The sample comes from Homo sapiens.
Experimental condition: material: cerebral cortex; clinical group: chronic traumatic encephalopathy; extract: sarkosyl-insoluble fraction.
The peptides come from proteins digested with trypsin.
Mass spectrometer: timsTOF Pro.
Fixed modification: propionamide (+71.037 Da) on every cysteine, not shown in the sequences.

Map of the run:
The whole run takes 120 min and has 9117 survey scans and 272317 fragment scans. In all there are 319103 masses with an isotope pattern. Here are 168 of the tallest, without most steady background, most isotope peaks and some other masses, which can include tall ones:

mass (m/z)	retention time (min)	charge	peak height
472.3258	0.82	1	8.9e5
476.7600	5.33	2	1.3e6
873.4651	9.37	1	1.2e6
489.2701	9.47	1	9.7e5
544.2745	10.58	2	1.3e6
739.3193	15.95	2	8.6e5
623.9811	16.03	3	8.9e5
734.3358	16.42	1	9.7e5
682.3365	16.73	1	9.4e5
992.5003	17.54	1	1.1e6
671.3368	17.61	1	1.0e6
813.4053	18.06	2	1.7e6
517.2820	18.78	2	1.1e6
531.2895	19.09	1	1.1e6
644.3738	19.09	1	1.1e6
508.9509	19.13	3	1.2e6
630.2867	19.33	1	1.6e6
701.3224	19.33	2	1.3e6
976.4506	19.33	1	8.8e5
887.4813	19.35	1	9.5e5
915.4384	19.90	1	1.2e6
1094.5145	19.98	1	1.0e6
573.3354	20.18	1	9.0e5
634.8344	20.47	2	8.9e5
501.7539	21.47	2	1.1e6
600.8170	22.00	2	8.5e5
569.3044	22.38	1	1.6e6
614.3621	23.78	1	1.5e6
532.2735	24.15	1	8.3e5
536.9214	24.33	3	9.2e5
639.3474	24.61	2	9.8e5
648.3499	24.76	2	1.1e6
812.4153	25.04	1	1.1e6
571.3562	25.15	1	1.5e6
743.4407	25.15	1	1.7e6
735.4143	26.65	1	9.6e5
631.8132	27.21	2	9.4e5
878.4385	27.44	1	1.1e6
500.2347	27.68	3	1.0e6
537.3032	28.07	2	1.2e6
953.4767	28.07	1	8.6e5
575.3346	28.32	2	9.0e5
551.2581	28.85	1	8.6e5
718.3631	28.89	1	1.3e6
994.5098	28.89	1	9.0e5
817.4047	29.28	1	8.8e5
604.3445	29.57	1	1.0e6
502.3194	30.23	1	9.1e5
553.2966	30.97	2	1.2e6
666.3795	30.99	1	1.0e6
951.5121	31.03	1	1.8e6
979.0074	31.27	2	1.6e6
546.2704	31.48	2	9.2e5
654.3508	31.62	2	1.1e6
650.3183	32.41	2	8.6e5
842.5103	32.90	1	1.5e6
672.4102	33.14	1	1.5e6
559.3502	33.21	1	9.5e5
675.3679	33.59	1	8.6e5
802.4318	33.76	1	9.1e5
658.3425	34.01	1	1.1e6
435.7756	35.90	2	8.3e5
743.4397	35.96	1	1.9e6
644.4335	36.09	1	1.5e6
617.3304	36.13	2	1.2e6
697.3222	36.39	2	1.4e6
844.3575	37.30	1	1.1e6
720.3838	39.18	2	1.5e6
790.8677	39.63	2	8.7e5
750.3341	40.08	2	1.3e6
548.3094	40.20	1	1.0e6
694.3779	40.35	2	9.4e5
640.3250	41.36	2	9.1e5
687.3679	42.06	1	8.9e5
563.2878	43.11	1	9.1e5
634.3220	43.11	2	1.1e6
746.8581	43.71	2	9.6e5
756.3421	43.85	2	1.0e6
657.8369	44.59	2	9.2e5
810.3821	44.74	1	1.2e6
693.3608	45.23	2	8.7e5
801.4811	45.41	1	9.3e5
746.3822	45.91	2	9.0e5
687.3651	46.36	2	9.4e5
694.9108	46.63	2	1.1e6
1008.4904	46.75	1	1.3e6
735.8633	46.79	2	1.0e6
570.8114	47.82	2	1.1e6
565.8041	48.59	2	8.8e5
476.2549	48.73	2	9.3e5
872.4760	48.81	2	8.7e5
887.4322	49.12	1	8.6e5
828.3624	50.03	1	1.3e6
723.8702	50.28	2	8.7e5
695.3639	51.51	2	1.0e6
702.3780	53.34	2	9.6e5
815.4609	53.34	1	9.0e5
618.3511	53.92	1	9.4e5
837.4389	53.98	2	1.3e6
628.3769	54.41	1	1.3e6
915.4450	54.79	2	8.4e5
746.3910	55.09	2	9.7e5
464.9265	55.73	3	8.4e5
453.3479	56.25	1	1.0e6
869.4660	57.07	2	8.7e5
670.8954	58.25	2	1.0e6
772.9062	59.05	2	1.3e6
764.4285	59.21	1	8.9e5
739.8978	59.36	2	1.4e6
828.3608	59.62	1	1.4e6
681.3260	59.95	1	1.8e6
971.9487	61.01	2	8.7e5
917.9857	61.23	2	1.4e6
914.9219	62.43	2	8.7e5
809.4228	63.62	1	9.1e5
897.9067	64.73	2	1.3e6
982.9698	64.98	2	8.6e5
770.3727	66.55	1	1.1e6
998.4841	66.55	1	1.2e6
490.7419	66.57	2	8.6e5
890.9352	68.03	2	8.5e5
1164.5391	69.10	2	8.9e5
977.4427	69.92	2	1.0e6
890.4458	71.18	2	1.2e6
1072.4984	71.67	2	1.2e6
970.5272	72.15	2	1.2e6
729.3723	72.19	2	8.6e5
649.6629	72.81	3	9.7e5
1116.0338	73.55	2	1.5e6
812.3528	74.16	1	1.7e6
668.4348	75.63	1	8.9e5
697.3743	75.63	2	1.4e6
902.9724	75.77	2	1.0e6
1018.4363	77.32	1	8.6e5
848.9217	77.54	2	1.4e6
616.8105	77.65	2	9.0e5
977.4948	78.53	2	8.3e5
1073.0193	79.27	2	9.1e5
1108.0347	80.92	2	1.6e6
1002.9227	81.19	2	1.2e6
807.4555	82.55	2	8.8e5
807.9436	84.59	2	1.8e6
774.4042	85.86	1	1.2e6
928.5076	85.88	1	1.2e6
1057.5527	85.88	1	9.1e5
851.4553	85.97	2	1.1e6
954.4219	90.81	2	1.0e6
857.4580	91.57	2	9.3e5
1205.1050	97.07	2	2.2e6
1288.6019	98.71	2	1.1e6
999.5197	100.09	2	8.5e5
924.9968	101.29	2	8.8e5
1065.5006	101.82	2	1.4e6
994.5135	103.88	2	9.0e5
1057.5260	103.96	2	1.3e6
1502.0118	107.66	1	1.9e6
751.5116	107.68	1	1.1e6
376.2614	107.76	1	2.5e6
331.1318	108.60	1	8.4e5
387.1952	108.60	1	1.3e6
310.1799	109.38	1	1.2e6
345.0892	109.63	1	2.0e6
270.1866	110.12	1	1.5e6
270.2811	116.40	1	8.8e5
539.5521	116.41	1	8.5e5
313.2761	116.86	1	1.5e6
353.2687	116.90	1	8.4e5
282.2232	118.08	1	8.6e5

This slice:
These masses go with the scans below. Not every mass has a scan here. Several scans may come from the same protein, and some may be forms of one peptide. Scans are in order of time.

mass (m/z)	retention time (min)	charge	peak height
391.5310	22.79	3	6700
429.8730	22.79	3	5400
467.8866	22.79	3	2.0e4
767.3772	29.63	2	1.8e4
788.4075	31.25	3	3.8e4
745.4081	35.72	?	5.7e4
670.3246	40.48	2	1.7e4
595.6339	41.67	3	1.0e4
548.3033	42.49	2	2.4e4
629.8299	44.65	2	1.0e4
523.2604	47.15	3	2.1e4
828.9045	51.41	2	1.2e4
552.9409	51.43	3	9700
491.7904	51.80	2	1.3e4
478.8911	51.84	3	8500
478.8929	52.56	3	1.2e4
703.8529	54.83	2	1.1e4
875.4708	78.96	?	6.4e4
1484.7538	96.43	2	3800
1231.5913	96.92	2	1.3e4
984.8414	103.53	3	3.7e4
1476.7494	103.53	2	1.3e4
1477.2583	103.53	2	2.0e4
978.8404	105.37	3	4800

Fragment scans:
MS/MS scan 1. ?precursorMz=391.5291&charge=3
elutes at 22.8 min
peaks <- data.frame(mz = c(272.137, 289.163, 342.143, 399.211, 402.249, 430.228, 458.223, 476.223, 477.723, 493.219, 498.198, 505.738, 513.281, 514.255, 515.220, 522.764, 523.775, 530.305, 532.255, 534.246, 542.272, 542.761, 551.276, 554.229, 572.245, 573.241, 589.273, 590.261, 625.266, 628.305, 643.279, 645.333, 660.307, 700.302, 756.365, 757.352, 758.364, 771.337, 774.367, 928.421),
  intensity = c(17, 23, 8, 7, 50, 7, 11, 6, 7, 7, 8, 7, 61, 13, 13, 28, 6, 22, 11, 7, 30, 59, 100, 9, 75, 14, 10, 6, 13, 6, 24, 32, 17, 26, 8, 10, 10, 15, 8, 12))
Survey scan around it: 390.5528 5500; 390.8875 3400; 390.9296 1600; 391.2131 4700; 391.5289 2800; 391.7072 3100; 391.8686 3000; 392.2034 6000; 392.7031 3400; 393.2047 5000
Marked peaks: 289.16 (y2+ +NR), 402.25 (y3+ +I), 530.31 (y4+ +Q), 645.33 (y5+ +D), 774.37 (y6+ +E), 522.76 (y8++ +NR), 551.28 (y9++ +G), 399.21 (b4+), 643.28 (b6+ +ED), 771.34 (b7+ +Q), 272.14 (y2-NH3+), 513.28 (y4-NH3+), 628.31 (y5-NH3+), 756.37 (y6-H2O+), 757.35 (y6-NH3+), 514.26 (y8-NH3++), 542.27 (y9-H2O++), 542.76 (y9-NH3++), 625.27 (b6-H2O+), 515.22 (internal NRED)
Best hit: AGNREDQINR 0.99

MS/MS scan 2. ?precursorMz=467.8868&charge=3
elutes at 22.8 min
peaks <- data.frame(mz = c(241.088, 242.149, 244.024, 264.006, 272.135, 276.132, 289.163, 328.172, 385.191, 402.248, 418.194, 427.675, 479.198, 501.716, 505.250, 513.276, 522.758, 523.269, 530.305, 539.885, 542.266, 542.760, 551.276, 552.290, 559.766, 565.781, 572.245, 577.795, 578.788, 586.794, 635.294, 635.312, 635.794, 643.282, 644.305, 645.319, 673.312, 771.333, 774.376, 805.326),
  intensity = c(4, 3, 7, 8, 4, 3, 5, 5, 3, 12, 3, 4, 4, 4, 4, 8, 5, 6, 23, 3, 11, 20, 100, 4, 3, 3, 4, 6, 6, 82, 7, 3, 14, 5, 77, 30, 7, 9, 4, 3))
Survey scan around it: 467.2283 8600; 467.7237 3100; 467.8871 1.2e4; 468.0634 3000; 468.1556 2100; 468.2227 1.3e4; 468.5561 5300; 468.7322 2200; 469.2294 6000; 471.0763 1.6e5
Relative to scan 1, this peptide measures about 229.07 Da heavier. The two peak together, so the shorter may have broken off the longer in the ion source. Shared peaks include scan 1's y2+, y3+, y4+, y6+, y8++ and y9++.
Marked peaks: 289.16 (y2+ +NR), 402.25 (y3+ +I), 530.31 (y4+ +Q), 774.38 (y6+ +ED), 522.76 (y8++ +NR), 551.28 (y9++ +G), 586.79 (y10++ +A), 644.31 (y11++ +D), 272.14 (y2-NH3+), 513.28 (y4-NH3+), 542.27 (y9-H2O++), 542.76 (y9-NH3++), 577.80 (y10-H2O++), 635.29 (y11-H2O++), 635.79 (y11-NH3++), 427.68 (b9-H2O++), 242.15 (internal QI), 328.17 (internal GNR)
Best hit: GGDAGNREDQINR 0.99

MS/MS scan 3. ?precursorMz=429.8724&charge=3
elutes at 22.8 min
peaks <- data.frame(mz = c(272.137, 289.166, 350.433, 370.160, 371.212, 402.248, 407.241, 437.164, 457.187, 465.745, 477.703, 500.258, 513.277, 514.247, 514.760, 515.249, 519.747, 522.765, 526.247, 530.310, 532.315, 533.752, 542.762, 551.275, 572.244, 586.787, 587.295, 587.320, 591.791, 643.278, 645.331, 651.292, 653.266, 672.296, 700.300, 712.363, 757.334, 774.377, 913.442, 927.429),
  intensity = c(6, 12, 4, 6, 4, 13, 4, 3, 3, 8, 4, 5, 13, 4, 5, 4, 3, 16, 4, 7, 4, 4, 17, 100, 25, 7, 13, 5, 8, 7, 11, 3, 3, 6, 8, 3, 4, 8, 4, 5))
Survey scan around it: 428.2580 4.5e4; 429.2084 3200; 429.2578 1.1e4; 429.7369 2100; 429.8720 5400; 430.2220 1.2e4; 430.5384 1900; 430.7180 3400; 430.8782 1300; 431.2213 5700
Compared with scan 2, the neutral mass is about 114.04 Da lighter. The two peak together, so the shorter may have broken off the longer in the ion source. Recurring here: that scan's y2+, y3+, y4+, y6+, y8++, y9++ and y10++.
Marked peaks: 289.17 (y2+ +NR), 402.25 (y3+ +I), 530.31 (y4+ +Q), 645.33 (y5+ +D), 774.38 (y6+ +E), 465.75 (y7++ +R), 522.77 (y8++ +N), 551.28 (y9++ +G), 586.79 (y10++ +A), 514.25 (b5+), 643.28 (b6+ +E), 272.14 (y2-NH3+), 513.28 (y4-NH3+), 757.33 (y6-NH3+), 913.44 (y7-NH3+), 542.76 (y9-NH3++)
Best hit: DAGNREDQINR 0.99

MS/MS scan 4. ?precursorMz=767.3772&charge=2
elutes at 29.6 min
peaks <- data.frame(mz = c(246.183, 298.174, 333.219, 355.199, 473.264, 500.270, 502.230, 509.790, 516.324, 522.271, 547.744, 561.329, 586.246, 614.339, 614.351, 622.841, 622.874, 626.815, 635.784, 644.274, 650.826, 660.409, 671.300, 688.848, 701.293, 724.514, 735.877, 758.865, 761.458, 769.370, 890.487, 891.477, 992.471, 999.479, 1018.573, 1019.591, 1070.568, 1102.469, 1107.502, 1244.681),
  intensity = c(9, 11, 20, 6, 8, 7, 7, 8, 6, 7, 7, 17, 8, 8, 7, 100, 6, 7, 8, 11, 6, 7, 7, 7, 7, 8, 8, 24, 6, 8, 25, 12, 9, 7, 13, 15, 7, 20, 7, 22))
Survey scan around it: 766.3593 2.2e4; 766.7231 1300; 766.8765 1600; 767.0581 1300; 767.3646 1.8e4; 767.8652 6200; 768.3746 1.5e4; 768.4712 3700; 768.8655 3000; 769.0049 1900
Marked peaks: 246.18 (y2+ +VK), 333.22 (y3+ +S), 561.33 (y5+ +EV), 761.46 (y7+ +TV), 890.49 (y8+ +E), 1018.57 (y9+ +K), 509.79 (y9++), 1244.68 (y11+ +PE), 622.84 (y11++), 644.27 (b5+), 1102.47 (b9+), 614.34 (y11-NH3++), 635.78 (b11-H2O++), 758.87 (p-NH3++), 355.20 (internal PEK)
Best hit: CDPEKETVEVSVK 0.99

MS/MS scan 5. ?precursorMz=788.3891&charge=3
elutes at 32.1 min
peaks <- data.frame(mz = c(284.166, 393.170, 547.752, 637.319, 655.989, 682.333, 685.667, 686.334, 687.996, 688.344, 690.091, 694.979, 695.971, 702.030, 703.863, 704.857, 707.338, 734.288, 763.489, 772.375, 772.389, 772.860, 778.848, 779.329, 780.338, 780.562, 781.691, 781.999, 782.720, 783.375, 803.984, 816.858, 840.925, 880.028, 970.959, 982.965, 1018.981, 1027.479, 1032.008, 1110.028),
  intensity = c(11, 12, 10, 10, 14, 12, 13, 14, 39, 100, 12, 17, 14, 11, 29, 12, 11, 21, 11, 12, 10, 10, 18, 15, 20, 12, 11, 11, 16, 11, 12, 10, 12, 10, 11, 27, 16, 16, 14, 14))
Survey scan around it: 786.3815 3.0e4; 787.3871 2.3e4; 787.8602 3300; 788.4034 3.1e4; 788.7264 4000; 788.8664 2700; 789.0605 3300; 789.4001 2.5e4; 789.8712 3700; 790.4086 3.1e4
Marked peaks: 703.86 (y12++), 772.38 (y13++ +H), 840.93 (y14++ +H), 982.97 (y16++ +HF), 686.33 (b12++), 970.96 (b17++), 1027.48 (b18++ +I), 284.17 (b3-H2O+), 1018.98 (b18-NH3++), 782.72 (p-NH3+++)
Best hit: TSLPHFHHPETSRPDSNIYK 0.90

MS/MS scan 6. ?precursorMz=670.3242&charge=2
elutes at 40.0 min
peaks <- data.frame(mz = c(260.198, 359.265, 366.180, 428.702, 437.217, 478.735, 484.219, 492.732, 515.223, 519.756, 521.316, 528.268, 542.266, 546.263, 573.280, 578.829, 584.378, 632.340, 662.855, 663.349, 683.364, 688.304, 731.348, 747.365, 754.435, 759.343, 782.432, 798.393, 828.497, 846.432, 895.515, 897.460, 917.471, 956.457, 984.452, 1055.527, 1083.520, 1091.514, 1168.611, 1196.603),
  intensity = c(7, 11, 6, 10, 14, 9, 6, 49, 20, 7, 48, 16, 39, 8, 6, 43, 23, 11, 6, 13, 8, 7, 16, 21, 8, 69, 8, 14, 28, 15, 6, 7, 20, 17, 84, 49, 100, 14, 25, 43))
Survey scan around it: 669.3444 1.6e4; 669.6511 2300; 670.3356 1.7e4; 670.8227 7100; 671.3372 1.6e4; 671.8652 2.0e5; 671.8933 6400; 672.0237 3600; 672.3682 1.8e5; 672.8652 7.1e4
Marked peaks: 632.34 (y5+), 747.37 (y6+ +D), 846.43 (y7+ +V), 917.47 (y8+ +A), 1091.51 (y9+ +C), 546.26 (y9++)
Best hit: FTCAVDTENIR 0.90

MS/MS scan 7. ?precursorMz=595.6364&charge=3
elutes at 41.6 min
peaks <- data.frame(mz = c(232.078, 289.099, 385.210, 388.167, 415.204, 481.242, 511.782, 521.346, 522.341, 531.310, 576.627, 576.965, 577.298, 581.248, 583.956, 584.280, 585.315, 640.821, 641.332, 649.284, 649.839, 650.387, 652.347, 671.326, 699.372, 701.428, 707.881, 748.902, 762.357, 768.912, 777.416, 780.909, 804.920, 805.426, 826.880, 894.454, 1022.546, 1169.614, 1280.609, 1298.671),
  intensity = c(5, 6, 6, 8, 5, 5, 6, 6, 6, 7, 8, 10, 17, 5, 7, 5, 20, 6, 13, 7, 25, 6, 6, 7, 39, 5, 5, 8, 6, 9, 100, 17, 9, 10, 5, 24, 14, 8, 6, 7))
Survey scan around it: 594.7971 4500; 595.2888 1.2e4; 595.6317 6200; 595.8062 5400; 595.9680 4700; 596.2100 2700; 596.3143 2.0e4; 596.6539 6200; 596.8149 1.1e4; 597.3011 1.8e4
Marked peaks: 521.35 (y4+), 650.39 (y5+ +E), 894.45 (y7+ +DE), 1022.55 (y8+ +K), 511.78 (y8++), 1169.61 (y9+ +F), 585.32 (y9++), 1298.67 (y10+ +E), 649.84 (y10++), 699.37 (y11++ +V), 748.90 (y12++ +V), 777.42 (y13++ +G), 576.63 (y14+++ +C), 232.08 (b2+ +GC), 289.10 (b3+ +G), 388.17 (b4+ +V), 640.82 (y10-H2O++), 641.33 (y10-NH3++), 768.91 (y13-NH3++), 385.21 (internal GVVE), 576.97 (y14+++ 13C), 577.30 (y14+++ 13C2)
Best hit: GCGVVEFKDEEFVKK 0.99

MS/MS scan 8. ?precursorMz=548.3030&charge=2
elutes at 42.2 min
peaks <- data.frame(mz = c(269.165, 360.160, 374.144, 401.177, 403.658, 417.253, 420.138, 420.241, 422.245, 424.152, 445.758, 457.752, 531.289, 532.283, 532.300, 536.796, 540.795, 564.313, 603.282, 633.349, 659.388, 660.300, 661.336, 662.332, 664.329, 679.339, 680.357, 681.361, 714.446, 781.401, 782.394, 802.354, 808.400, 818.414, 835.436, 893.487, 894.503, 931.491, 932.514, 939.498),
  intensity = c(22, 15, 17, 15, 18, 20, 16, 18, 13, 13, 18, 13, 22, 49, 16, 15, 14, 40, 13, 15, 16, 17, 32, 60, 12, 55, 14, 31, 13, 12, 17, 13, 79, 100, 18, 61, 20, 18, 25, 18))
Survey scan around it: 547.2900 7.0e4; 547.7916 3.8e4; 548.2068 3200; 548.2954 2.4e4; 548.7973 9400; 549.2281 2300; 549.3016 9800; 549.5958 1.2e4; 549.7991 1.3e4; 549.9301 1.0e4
Marked peaks: 564.31 (y4+), 679.34 (y5+ +D), 835.44 (y6+ +R), 417.25 (b3+ +FIR), 532.28 (b4+ +D), 661.34 (b5+ +E), 808.40 (b6+ +F), 818.41 (y6-NH3+), 931.49 (y7-NH3+), 401.18 (internal RDE)
Best hit: FIRDEFLR 0.98

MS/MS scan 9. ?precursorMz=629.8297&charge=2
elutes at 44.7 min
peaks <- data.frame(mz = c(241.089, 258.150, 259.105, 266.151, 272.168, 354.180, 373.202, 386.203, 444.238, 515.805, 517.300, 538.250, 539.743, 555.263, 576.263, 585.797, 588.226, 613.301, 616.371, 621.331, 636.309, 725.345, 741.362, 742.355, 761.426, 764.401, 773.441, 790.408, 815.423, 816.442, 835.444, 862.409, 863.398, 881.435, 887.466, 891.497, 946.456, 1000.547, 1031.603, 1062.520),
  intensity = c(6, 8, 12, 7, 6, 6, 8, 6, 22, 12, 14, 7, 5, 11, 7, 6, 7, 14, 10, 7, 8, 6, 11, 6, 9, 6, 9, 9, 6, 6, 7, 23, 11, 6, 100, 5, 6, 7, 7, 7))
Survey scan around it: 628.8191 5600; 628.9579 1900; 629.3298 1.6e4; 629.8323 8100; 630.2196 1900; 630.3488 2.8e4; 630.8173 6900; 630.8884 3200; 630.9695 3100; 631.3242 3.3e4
Marked peaks: 517.30 (y4+), 616.37 (y5+ +V), 790.41 (y6+ +C), 887.47 (y7+ +P), 444.24 (y7++), 1000.55 (y8+ +L), 259.11 (b3+ +GNS), 742.36 (b7+), 258.15 (y2-NH3+), 386.20 (y3-H2O+), 241.09 (b3-H2O+), 354.18 (b4-H2O+), 613.30 (internal PCVLE), 741.36 (internal PCVLEQ)
Best hit: GNSLPCVLEQK 0.99

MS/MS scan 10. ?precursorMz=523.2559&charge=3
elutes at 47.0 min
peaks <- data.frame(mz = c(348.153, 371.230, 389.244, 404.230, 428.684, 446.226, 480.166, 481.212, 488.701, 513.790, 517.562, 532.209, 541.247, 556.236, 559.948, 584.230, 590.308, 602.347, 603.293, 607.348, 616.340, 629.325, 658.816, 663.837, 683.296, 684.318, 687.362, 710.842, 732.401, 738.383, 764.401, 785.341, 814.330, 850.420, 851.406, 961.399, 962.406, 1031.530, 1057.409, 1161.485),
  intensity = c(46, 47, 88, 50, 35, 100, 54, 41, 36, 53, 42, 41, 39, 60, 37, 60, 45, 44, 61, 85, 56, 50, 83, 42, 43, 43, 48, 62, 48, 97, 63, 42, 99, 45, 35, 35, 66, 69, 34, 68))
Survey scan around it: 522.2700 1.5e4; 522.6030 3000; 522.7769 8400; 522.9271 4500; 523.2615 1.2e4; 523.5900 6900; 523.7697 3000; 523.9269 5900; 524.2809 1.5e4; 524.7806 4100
Marked peaks: 389.24 (y3+ +EIK), 607.35 (y5+ +FA), 738.38 (y6+ +M), 1031.53 (y9+ +GHV), 603.29 (y10++ +C), 710.84 (y12++ +SQ), 961.40 (b8+), 481.21 (b8++), 371.23 (y3-H2O+), 590.31 (y5-NH3+), 658.82 (y11-NH3++), 1161.49 (b10-H2O+)
Best hit: FSQCGHVMFAEIK 0.99

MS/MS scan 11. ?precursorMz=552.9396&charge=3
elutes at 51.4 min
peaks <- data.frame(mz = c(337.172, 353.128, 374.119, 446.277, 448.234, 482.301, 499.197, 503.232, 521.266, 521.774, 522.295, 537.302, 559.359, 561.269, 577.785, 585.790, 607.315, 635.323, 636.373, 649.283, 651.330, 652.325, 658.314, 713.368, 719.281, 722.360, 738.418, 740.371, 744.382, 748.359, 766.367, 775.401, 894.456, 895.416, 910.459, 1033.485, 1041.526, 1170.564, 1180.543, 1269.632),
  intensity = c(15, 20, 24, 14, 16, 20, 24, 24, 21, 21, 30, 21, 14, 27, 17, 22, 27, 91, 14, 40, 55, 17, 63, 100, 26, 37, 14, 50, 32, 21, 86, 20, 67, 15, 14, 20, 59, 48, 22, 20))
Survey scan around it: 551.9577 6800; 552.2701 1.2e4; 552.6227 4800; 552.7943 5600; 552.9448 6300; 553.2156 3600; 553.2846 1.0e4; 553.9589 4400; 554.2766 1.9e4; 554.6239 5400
Against scan 7, the neutral mass is about 128.09 Da lighter. Shifted by that mass, divided by the ion's charge: that scan's y5+ to 522.30 (y4+ here), y7+ to 766.37 (y6+ here), y8+ to 894.46 (y7+ here), y9+ to 1041.53 (y8+ here), y9++ to 521.27 (y8++ here).
Marked peaks: 522.30 (y4+), 651.33 (y5+ +E), 766.37 (y6+ +D), 894.46 (y7+ +K), 1041.53 (y8+ +F), 521.27 (y8++), 1170.56 (y9+ +E), 585.79 (y9++), 1269.63 (y10+ +V), 635.32 (y10++), 713.37 (y12++ +GV), 748.36 (y6-H2O+), 374.12 (internal DEE)
Best hit: GCGVVEFKDEEFVK 0.99

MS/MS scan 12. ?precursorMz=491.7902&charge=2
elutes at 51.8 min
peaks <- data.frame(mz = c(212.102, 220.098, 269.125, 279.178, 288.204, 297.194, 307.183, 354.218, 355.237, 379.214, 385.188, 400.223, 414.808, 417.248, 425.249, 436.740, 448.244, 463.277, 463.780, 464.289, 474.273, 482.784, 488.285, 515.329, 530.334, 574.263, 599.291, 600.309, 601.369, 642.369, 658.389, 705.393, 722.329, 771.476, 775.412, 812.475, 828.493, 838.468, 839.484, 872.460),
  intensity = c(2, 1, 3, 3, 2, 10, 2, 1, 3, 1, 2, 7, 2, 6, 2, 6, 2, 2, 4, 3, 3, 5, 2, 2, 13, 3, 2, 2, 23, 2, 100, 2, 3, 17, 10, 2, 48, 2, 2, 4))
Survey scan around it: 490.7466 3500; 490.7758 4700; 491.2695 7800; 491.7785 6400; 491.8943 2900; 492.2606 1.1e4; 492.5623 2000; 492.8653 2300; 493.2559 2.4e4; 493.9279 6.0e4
Marked peaks: 417.25 (y3+ +LER), 530.33 (y4+ +I), 601.37 (y5+ +A), 658.39 (y6+ +G), 771.48 (y7+ +I), 828.49 (y8+ +G), 463.28 (y9++ +P), 212.10 (b3+ +GPG), 400.22 (y3-NH3+), 482.78 (p-H2O++), 355.24 (internal IGAI)
Best hit: GPGIGAILER 0.99

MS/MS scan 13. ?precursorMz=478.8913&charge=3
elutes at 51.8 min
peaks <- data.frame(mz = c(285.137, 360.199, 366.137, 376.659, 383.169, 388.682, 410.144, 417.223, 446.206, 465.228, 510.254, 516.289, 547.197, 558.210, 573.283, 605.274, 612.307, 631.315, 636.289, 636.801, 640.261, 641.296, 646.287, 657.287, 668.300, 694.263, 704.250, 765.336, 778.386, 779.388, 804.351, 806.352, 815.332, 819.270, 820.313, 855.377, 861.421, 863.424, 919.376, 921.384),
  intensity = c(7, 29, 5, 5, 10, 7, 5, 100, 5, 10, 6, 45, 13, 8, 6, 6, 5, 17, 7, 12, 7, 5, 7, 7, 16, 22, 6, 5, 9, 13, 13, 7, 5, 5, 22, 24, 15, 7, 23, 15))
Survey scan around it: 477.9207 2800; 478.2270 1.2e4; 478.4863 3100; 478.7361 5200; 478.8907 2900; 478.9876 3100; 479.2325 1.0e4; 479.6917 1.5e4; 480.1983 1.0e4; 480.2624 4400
Marked peaks: no ion series assigned
Best hit: none found

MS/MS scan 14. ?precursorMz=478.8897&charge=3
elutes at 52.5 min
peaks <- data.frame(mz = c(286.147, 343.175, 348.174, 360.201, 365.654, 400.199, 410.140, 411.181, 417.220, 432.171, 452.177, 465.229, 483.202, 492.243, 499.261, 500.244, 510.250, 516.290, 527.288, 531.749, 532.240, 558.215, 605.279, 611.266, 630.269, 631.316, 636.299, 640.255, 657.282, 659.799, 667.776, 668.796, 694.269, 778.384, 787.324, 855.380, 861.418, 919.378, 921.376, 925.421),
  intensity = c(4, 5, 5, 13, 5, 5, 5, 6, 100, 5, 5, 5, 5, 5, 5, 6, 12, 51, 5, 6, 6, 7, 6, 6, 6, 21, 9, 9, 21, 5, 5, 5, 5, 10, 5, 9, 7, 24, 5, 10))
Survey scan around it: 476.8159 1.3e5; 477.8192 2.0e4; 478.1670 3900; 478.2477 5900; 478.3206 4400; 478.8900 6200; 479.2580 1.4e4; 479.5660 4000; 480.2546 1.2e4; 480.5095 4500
Marked peaks: 360.20 (y3+ +GQR), 417.22 (y4+ +G), 516.29 (y5+ +V), 631.32 (y6+ +D), 778.38 (y7+ +F), 657.28 (b5+), 919.38 (b7+ +FD), 343.18 (y3-NH3+), 400.20 (y4-NH3+), 499.26 (y5-NH3+), 640.26 (b5-NH3+), 787.32 (b6-NH3+)
Best hit: [Formyl]-VNFHMFDVGGQR 0.30 / other 0.70

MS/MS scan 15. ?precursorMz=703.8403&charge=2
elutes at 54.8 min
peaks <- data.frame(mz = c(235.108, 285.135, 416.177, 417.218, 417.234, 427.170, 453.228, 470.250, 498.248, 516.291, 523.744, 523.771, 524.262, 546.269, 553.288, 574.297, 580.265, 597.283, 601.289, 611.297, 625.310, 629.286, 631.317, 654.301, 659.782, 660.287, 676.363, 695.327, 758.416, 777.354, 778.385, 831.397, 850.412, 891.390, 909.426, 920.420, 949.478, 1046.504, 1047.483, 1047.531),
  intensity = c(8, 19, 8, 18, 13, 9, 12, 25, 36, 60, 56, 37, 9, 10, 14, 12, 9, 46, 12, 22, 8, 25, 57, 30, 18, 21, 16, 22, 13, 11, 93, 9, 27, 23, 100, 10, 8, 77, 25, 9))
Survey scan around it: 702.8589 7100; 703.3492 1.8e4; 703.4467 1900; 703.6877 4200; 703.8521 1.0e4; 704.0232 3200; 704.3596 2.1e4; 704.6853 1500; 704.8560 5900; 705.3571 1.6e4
Marked peaks: 417.22 (y4+), 516.29 (y5+ +V), 631.32 (y6+ +D), 778.39 (y7+ +F), 909.43 (y8+ +M), 1046.50 (y9+ +H), 523.74 (y9++), 597.28 (y10++ +F), 654.30 (y11++ +N), 498.25 (b4+), 629.29 (b5+ +M), 891.39 (b7+ +FD), 1047.48 (b9+ +VG), 470.25 (a4+), 601.29 (a5+), 695.33 (p-NH3++), 285.14 (internal FH), 416.18 (internal FHM)
Best hit: VNFHMFDVGGQR 0.99

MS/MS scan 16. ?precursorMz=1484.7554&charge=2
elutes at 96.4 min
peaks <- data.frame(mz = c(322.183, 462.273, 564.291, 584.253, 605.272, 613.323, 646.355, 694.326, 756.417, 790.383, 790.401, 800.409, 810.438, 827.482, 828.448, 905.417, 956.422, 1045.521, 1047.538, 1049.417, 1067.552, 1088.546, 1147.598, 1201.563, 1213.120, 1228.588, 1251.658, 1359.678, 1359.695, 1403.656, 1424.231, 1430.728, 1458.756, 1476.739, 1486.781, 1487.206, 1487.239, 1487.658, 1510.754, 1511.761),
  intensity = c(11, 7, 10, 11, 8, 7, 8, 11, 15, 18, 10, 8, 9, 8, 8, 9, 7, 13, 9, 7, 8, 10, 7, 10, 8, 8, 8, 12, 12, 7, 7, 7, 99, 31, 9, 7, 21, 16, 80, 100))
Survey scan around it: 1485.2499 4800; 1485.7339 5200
Marked peaks: 322.18 (y2+ +FR), 564.29 (y4+ +NQ), 790.38 (y6+ +PE), 1088.55 (y9+ +LAN), 1510.75 (y13+), 1213.12 (y22++), 756.42 (b7+), 1045.52 (b10+ +AAM[Oxidation]), 1359.68 (b13+ +SNL), 1458.76 (b14+ +V), 1147.60 (y21-H2O++), 1228.59 (b12-H2O+), 1511.76 (y13+ 13C)
Best hit: EAIETIVAAM[Oxidation]SNLVPPVELANPENQFR 0.90

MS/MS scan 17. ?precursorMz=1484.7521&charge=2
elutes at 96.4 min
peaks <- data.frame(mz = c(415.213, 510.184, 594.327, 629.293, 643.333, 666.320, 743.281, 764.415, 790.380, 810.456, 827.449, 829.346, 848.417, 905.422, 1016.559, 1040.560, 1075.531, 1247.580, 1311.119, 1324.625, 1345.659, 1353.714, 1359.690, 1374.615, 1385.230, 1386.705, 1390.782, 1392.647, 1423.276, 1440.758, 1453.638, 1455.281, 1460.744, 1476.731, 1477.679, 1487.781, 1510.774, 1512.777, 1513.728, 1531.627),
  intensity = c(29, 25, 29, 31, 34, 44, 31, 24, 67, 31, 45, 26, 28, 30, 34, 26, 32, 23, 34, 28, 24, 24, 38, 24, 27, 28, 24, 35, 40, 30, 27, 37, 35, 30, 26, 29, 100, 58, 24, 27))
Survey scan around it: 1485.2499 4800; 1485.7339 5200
The same precursor as scan 16 and at about the same time. Shared peaks include that scan's b13+, y6+ and y13+.
Marked peaks: 790.38 (y6+), 1510.77 (y13+), 827.45 (b8+), 1359.69 (b13+), 1440.76 (b14-H2O+)
Best hit: EAIETIVAAM[Oxidation]SNLVPPVELANPENQFR 0.60 / other 0.40

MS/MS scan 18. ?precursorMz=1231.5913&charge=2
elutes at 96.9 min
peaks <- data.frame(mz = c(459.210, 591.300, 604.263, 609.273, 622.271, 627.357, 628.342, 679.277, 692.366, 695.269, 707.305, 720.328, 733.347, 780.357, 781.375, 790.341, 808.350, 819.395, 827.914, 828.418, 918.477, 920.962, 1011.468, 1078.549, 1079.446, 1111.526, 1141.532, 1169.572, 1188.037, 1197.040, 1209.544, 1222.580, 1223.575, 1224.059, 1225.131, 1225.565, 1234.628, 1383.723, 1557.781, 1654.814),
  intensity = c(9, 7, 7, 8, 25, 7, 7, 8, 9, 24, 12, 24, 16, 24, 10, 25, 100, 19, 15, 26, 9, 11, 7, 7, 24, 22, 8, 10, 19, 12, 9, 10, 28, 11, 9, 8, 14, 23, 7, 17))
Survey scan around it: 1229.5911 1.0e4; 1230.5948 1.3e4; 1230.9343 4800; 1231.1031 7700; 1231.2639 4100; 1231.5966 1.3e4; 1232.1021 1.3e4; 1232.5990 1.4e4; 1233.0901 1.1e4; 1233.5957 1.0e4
Marked peaks: 591.30 (y4+), 720.33 (y5+ +E), 819.40 (y6+ +V), 918.48 (y7+ +V), 1383.72 (y12+), 692.37 (y12++), 1557.78 (y13+ +C), 1654.81 (y14+ +P), 827.91 (y14++), 920.96 (y15++ +W), 459.21 (b4+), 622.27 (b5+ +Y), 808.35 (b6+ +W), 1079.45 (b8+ +PC), 604.26 (b5-H2O+), 790.34 (b6-H2O+), 780.36 (a6+), 1222.58 (p-H2O++), 828.42 (y14++ 13C)
Best hit: IETDYWPCPPSLAVVETEWR 0.90

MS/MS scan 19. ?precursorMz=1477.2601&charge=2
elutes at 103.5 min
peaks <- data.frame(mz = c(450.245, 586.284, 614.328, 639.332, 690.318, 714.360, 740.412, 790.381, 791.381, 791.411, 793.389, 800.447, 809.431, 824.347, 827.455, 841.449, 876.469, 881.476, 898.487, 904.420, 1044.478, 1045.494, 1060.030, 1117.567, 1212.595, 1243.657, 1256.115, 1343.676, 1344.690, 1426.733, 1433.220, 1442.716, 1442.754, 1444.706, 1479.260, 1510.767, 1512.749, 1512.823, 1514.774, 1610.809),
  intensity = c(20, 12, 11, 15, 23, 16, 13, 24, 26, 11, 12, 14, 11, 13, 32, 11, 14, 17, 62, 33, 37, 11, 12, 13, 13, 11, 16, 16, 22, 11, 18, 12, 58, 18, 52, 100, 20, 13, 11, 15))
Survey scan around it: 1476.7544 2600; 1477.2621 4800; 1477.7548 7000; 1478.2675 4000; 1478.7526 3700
Marked peaks: 450.25 (y3+ +QFR), 790.38 (y6+ +PEN), 904.42 (y7+ +N), 1510.77 (y13+), 827.46 (b8+), 898.49 (b9+ +A), 1343.68 (b13+), 1442.75 (b14+ +V), 639.33 (b6-H2O+), 809.43 (b8-H2O+), 1212.60 (b12-H2O+), 791.38 (y6+ 13C), 1344.69 (b13+ 13C)
Best hit: EAIETIVAAMSNLVPPVELANPENQFR via the M+1 peak 0.85 / other 0.15

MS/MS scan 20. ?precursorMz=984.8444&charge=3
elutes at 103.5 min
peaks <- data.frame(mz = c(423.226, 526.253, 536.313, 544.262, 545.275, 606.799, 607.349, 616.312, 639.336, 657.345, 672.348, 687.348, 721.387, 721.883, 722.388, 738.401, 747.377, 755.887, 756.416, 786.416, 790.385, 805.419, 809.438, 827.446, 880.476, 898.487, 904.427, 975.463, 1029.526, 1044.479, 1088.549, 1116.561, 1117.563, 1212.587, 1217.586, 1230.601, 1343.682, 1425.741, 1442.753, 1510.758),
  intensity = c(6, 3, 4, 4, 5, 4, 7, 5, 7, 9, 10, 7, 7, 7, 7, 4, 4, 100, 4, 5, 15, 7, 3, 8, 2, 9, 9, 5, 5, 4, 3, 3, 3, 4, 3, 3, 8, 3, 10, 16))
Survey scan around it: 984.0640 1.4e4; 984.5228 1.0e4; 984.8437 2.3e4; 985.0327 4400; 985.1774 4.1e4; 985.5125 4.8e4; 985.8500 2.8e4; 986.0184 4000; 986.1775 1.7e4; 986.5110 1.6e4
Compared with scan 16, the neutral mass is about 15.98 Da lighter. Shared peaks include scan 16's b7+, y6+, y9+ and y13+. Moved by the same mass: that scan's b10+ to 1029.53, b13+ to 1343.68, b14+ to 1442.75.
Marked peaks: 790.39 (y6+), 904.43 (y7+ +N), 975.46 (y8+ +A), 1088.55 (y9+ +L), 1217.59 (y10+ +E), 1510.76 (y13+ +PPV), 755.89 (y13++), 805.42 (y14++ +V), 544.26 (b5+), 657.35 (b6+ +I), 756.42 (b7+ +V), 827.45 (b8+ +A), 898.49 (b9+ +A), 1029.53 (b10+ +M), 1116.56 (b11+ +S), 1230.60 (b12+ +N), 1343.68 (b13+ +L), 1442.75 (b14+ +V), 747.38 (y13-NH3++), 526.25 (b5-H2O+), 639.34 (b6-H2O+), 738.40 (b7-H2O+), 809.44 (b8-H2O+), 880.48 (b9-H2O+), 1212.59 (b12-H2O+), 1425.74 (b14-NH3+), 423.23 (internal PPVE), 1117.56 (b11+ 13C)
Best hit: EAIETIVAAMSNLVPPVELANPENQFR 0.99

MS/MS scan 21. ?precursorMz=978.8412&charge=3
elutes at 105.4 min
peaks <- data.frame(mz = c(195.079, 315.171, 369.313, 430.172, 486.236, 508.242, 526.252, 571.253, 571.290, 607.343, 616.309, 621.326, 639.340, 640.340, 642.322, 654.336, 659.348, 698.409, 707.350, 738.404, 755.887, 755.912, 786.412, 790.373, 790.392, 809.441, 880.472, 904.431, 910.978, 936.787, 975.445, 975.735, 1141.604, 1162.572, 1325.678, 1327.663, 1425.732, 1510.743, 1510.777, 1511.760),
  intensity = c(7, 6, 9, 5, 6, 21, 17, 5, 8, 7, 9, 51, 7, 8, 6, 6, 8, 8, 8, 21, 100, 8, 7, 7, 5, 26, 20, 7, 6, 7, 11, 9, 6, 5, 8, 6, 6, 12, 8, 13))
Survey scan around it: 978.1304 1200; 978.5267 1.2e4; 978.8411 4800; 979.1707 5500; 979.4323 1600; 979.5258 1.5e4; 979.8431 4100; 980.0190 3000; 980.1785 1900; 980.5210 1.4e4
Marked peaks: 790.39 (y6+), 904.43 (y7+ +N), 975.45 (y8+ +A), 707.35 (y12++), 1510.78 (y13+ +P), 755.89 (y13++), 526.25 (b5+), 639.34 (b6+ +I), 738.40 (b7+ +V), 809.44 (b8+ +A), 880.47 (b9+ +A), 1325.68 (b13+), 508.24 (b5-H2O+), 621.33 (b6-H2O+), 607.34 (internal PPVELA)
Best hit: [Glu->pyro-Glu]-EAIETIVAAMSNLVPPVELANPENQFR 0.40 / other 0.60

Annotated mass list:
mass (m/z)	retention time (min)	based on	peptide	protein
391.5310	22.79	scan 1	AGNREDQINR	RPL7
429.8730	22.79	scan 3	DAGNREDQINR	RPL7
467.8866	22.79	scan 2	GGDAGNREDQINR	RPL7
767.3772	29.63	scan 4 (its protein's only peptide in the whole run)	CDPEKETVEVSVK	SLC39A10 (rests on one peptide)
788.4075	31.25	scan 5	TSLPHFHHPETSRPDSNIYK	DMTN
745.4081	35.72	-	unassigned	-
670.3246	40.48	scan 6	FTCAVDTENIR	GNAS (or a close relative)
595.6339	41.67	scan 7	GCGVVEFKDEEFVKK	MYEF2
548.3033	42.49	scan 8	FIRDEFLR	GNAS
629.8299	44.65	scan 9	GNSLPCVLEQK	DMTN
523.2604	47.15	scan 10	FSQCGHVMFAEIK	MYEF2
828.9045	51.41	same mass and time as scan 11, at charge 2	GCGVVEFKDEEFVK	MYEF2
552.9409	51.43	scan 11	GCGVVEFKDEEFVK	MYEF2
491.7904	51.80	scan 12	GPGIGAILER	MYEF2
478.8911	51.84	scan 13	unassigned	-
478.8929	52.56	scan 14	[Formyl]-VNFHMFDVGGQR (only a guess)	GNAS (or a close relative), if the peptide is right
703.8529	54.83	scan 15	VNFHMFDVGGQR	GNAS (or a close relative)
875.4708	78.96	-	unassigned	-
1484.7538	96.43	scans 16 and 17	EAIETIVAAM[Oxidation]SNLVPPVELANPENQFR	GNAS
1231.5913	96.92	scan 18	IETDYWPCPPSLAVVETEWR	DMTN
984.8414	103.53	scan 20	EAIETIVAAMSNLVPPVELANPENQFR	GNAS
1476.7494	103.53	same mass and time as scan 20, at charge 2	EAIETIVAAMSNLVPPVELANPENQFR	GNAS
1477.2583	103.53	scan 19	EAIETIVAAMSNLVPPVELANPENQFR via the M+1 peak	GNAS
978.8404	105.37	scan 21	[Glu->pyro-Glu]-EAIETIVAAMSNLVPPVELANPENQFR (only a guess)	GNAS, if the peptide is right

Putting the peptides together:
- Scans 1, 2 and 3: 3 peptides of Large ribosomal subunit protein uL30 (RPL7, P18124). These scans cover residues 230-242 of its 248 residues.
- Scans 5, 9 and 18: 3 peptides of Dematin (DMTN, Q08495). These scans cover residues 123-142, 187-206 and 331-341 of its 405 residues.
- Scans 6, 8, 15, 16, 19 and 20: 4 peptides of Guanine nucleotide-binding protein G(s) subunit alpha isoforms short (GNAS, P63092). These scans cover residues 101-127, 217-228, 340-347 and 363-373 of its 394 residues. 2 of the peptides could also come from a close relative. Scans 14, 17 and 21 may belong here too.
- Scans 7, 10, 11 and 12: 4 peptides of Myelin expression factor 2 (MYEF2, Q9P2K5). These scans cover residues 142-156, 488-497 and 543-555 of its 600 residues.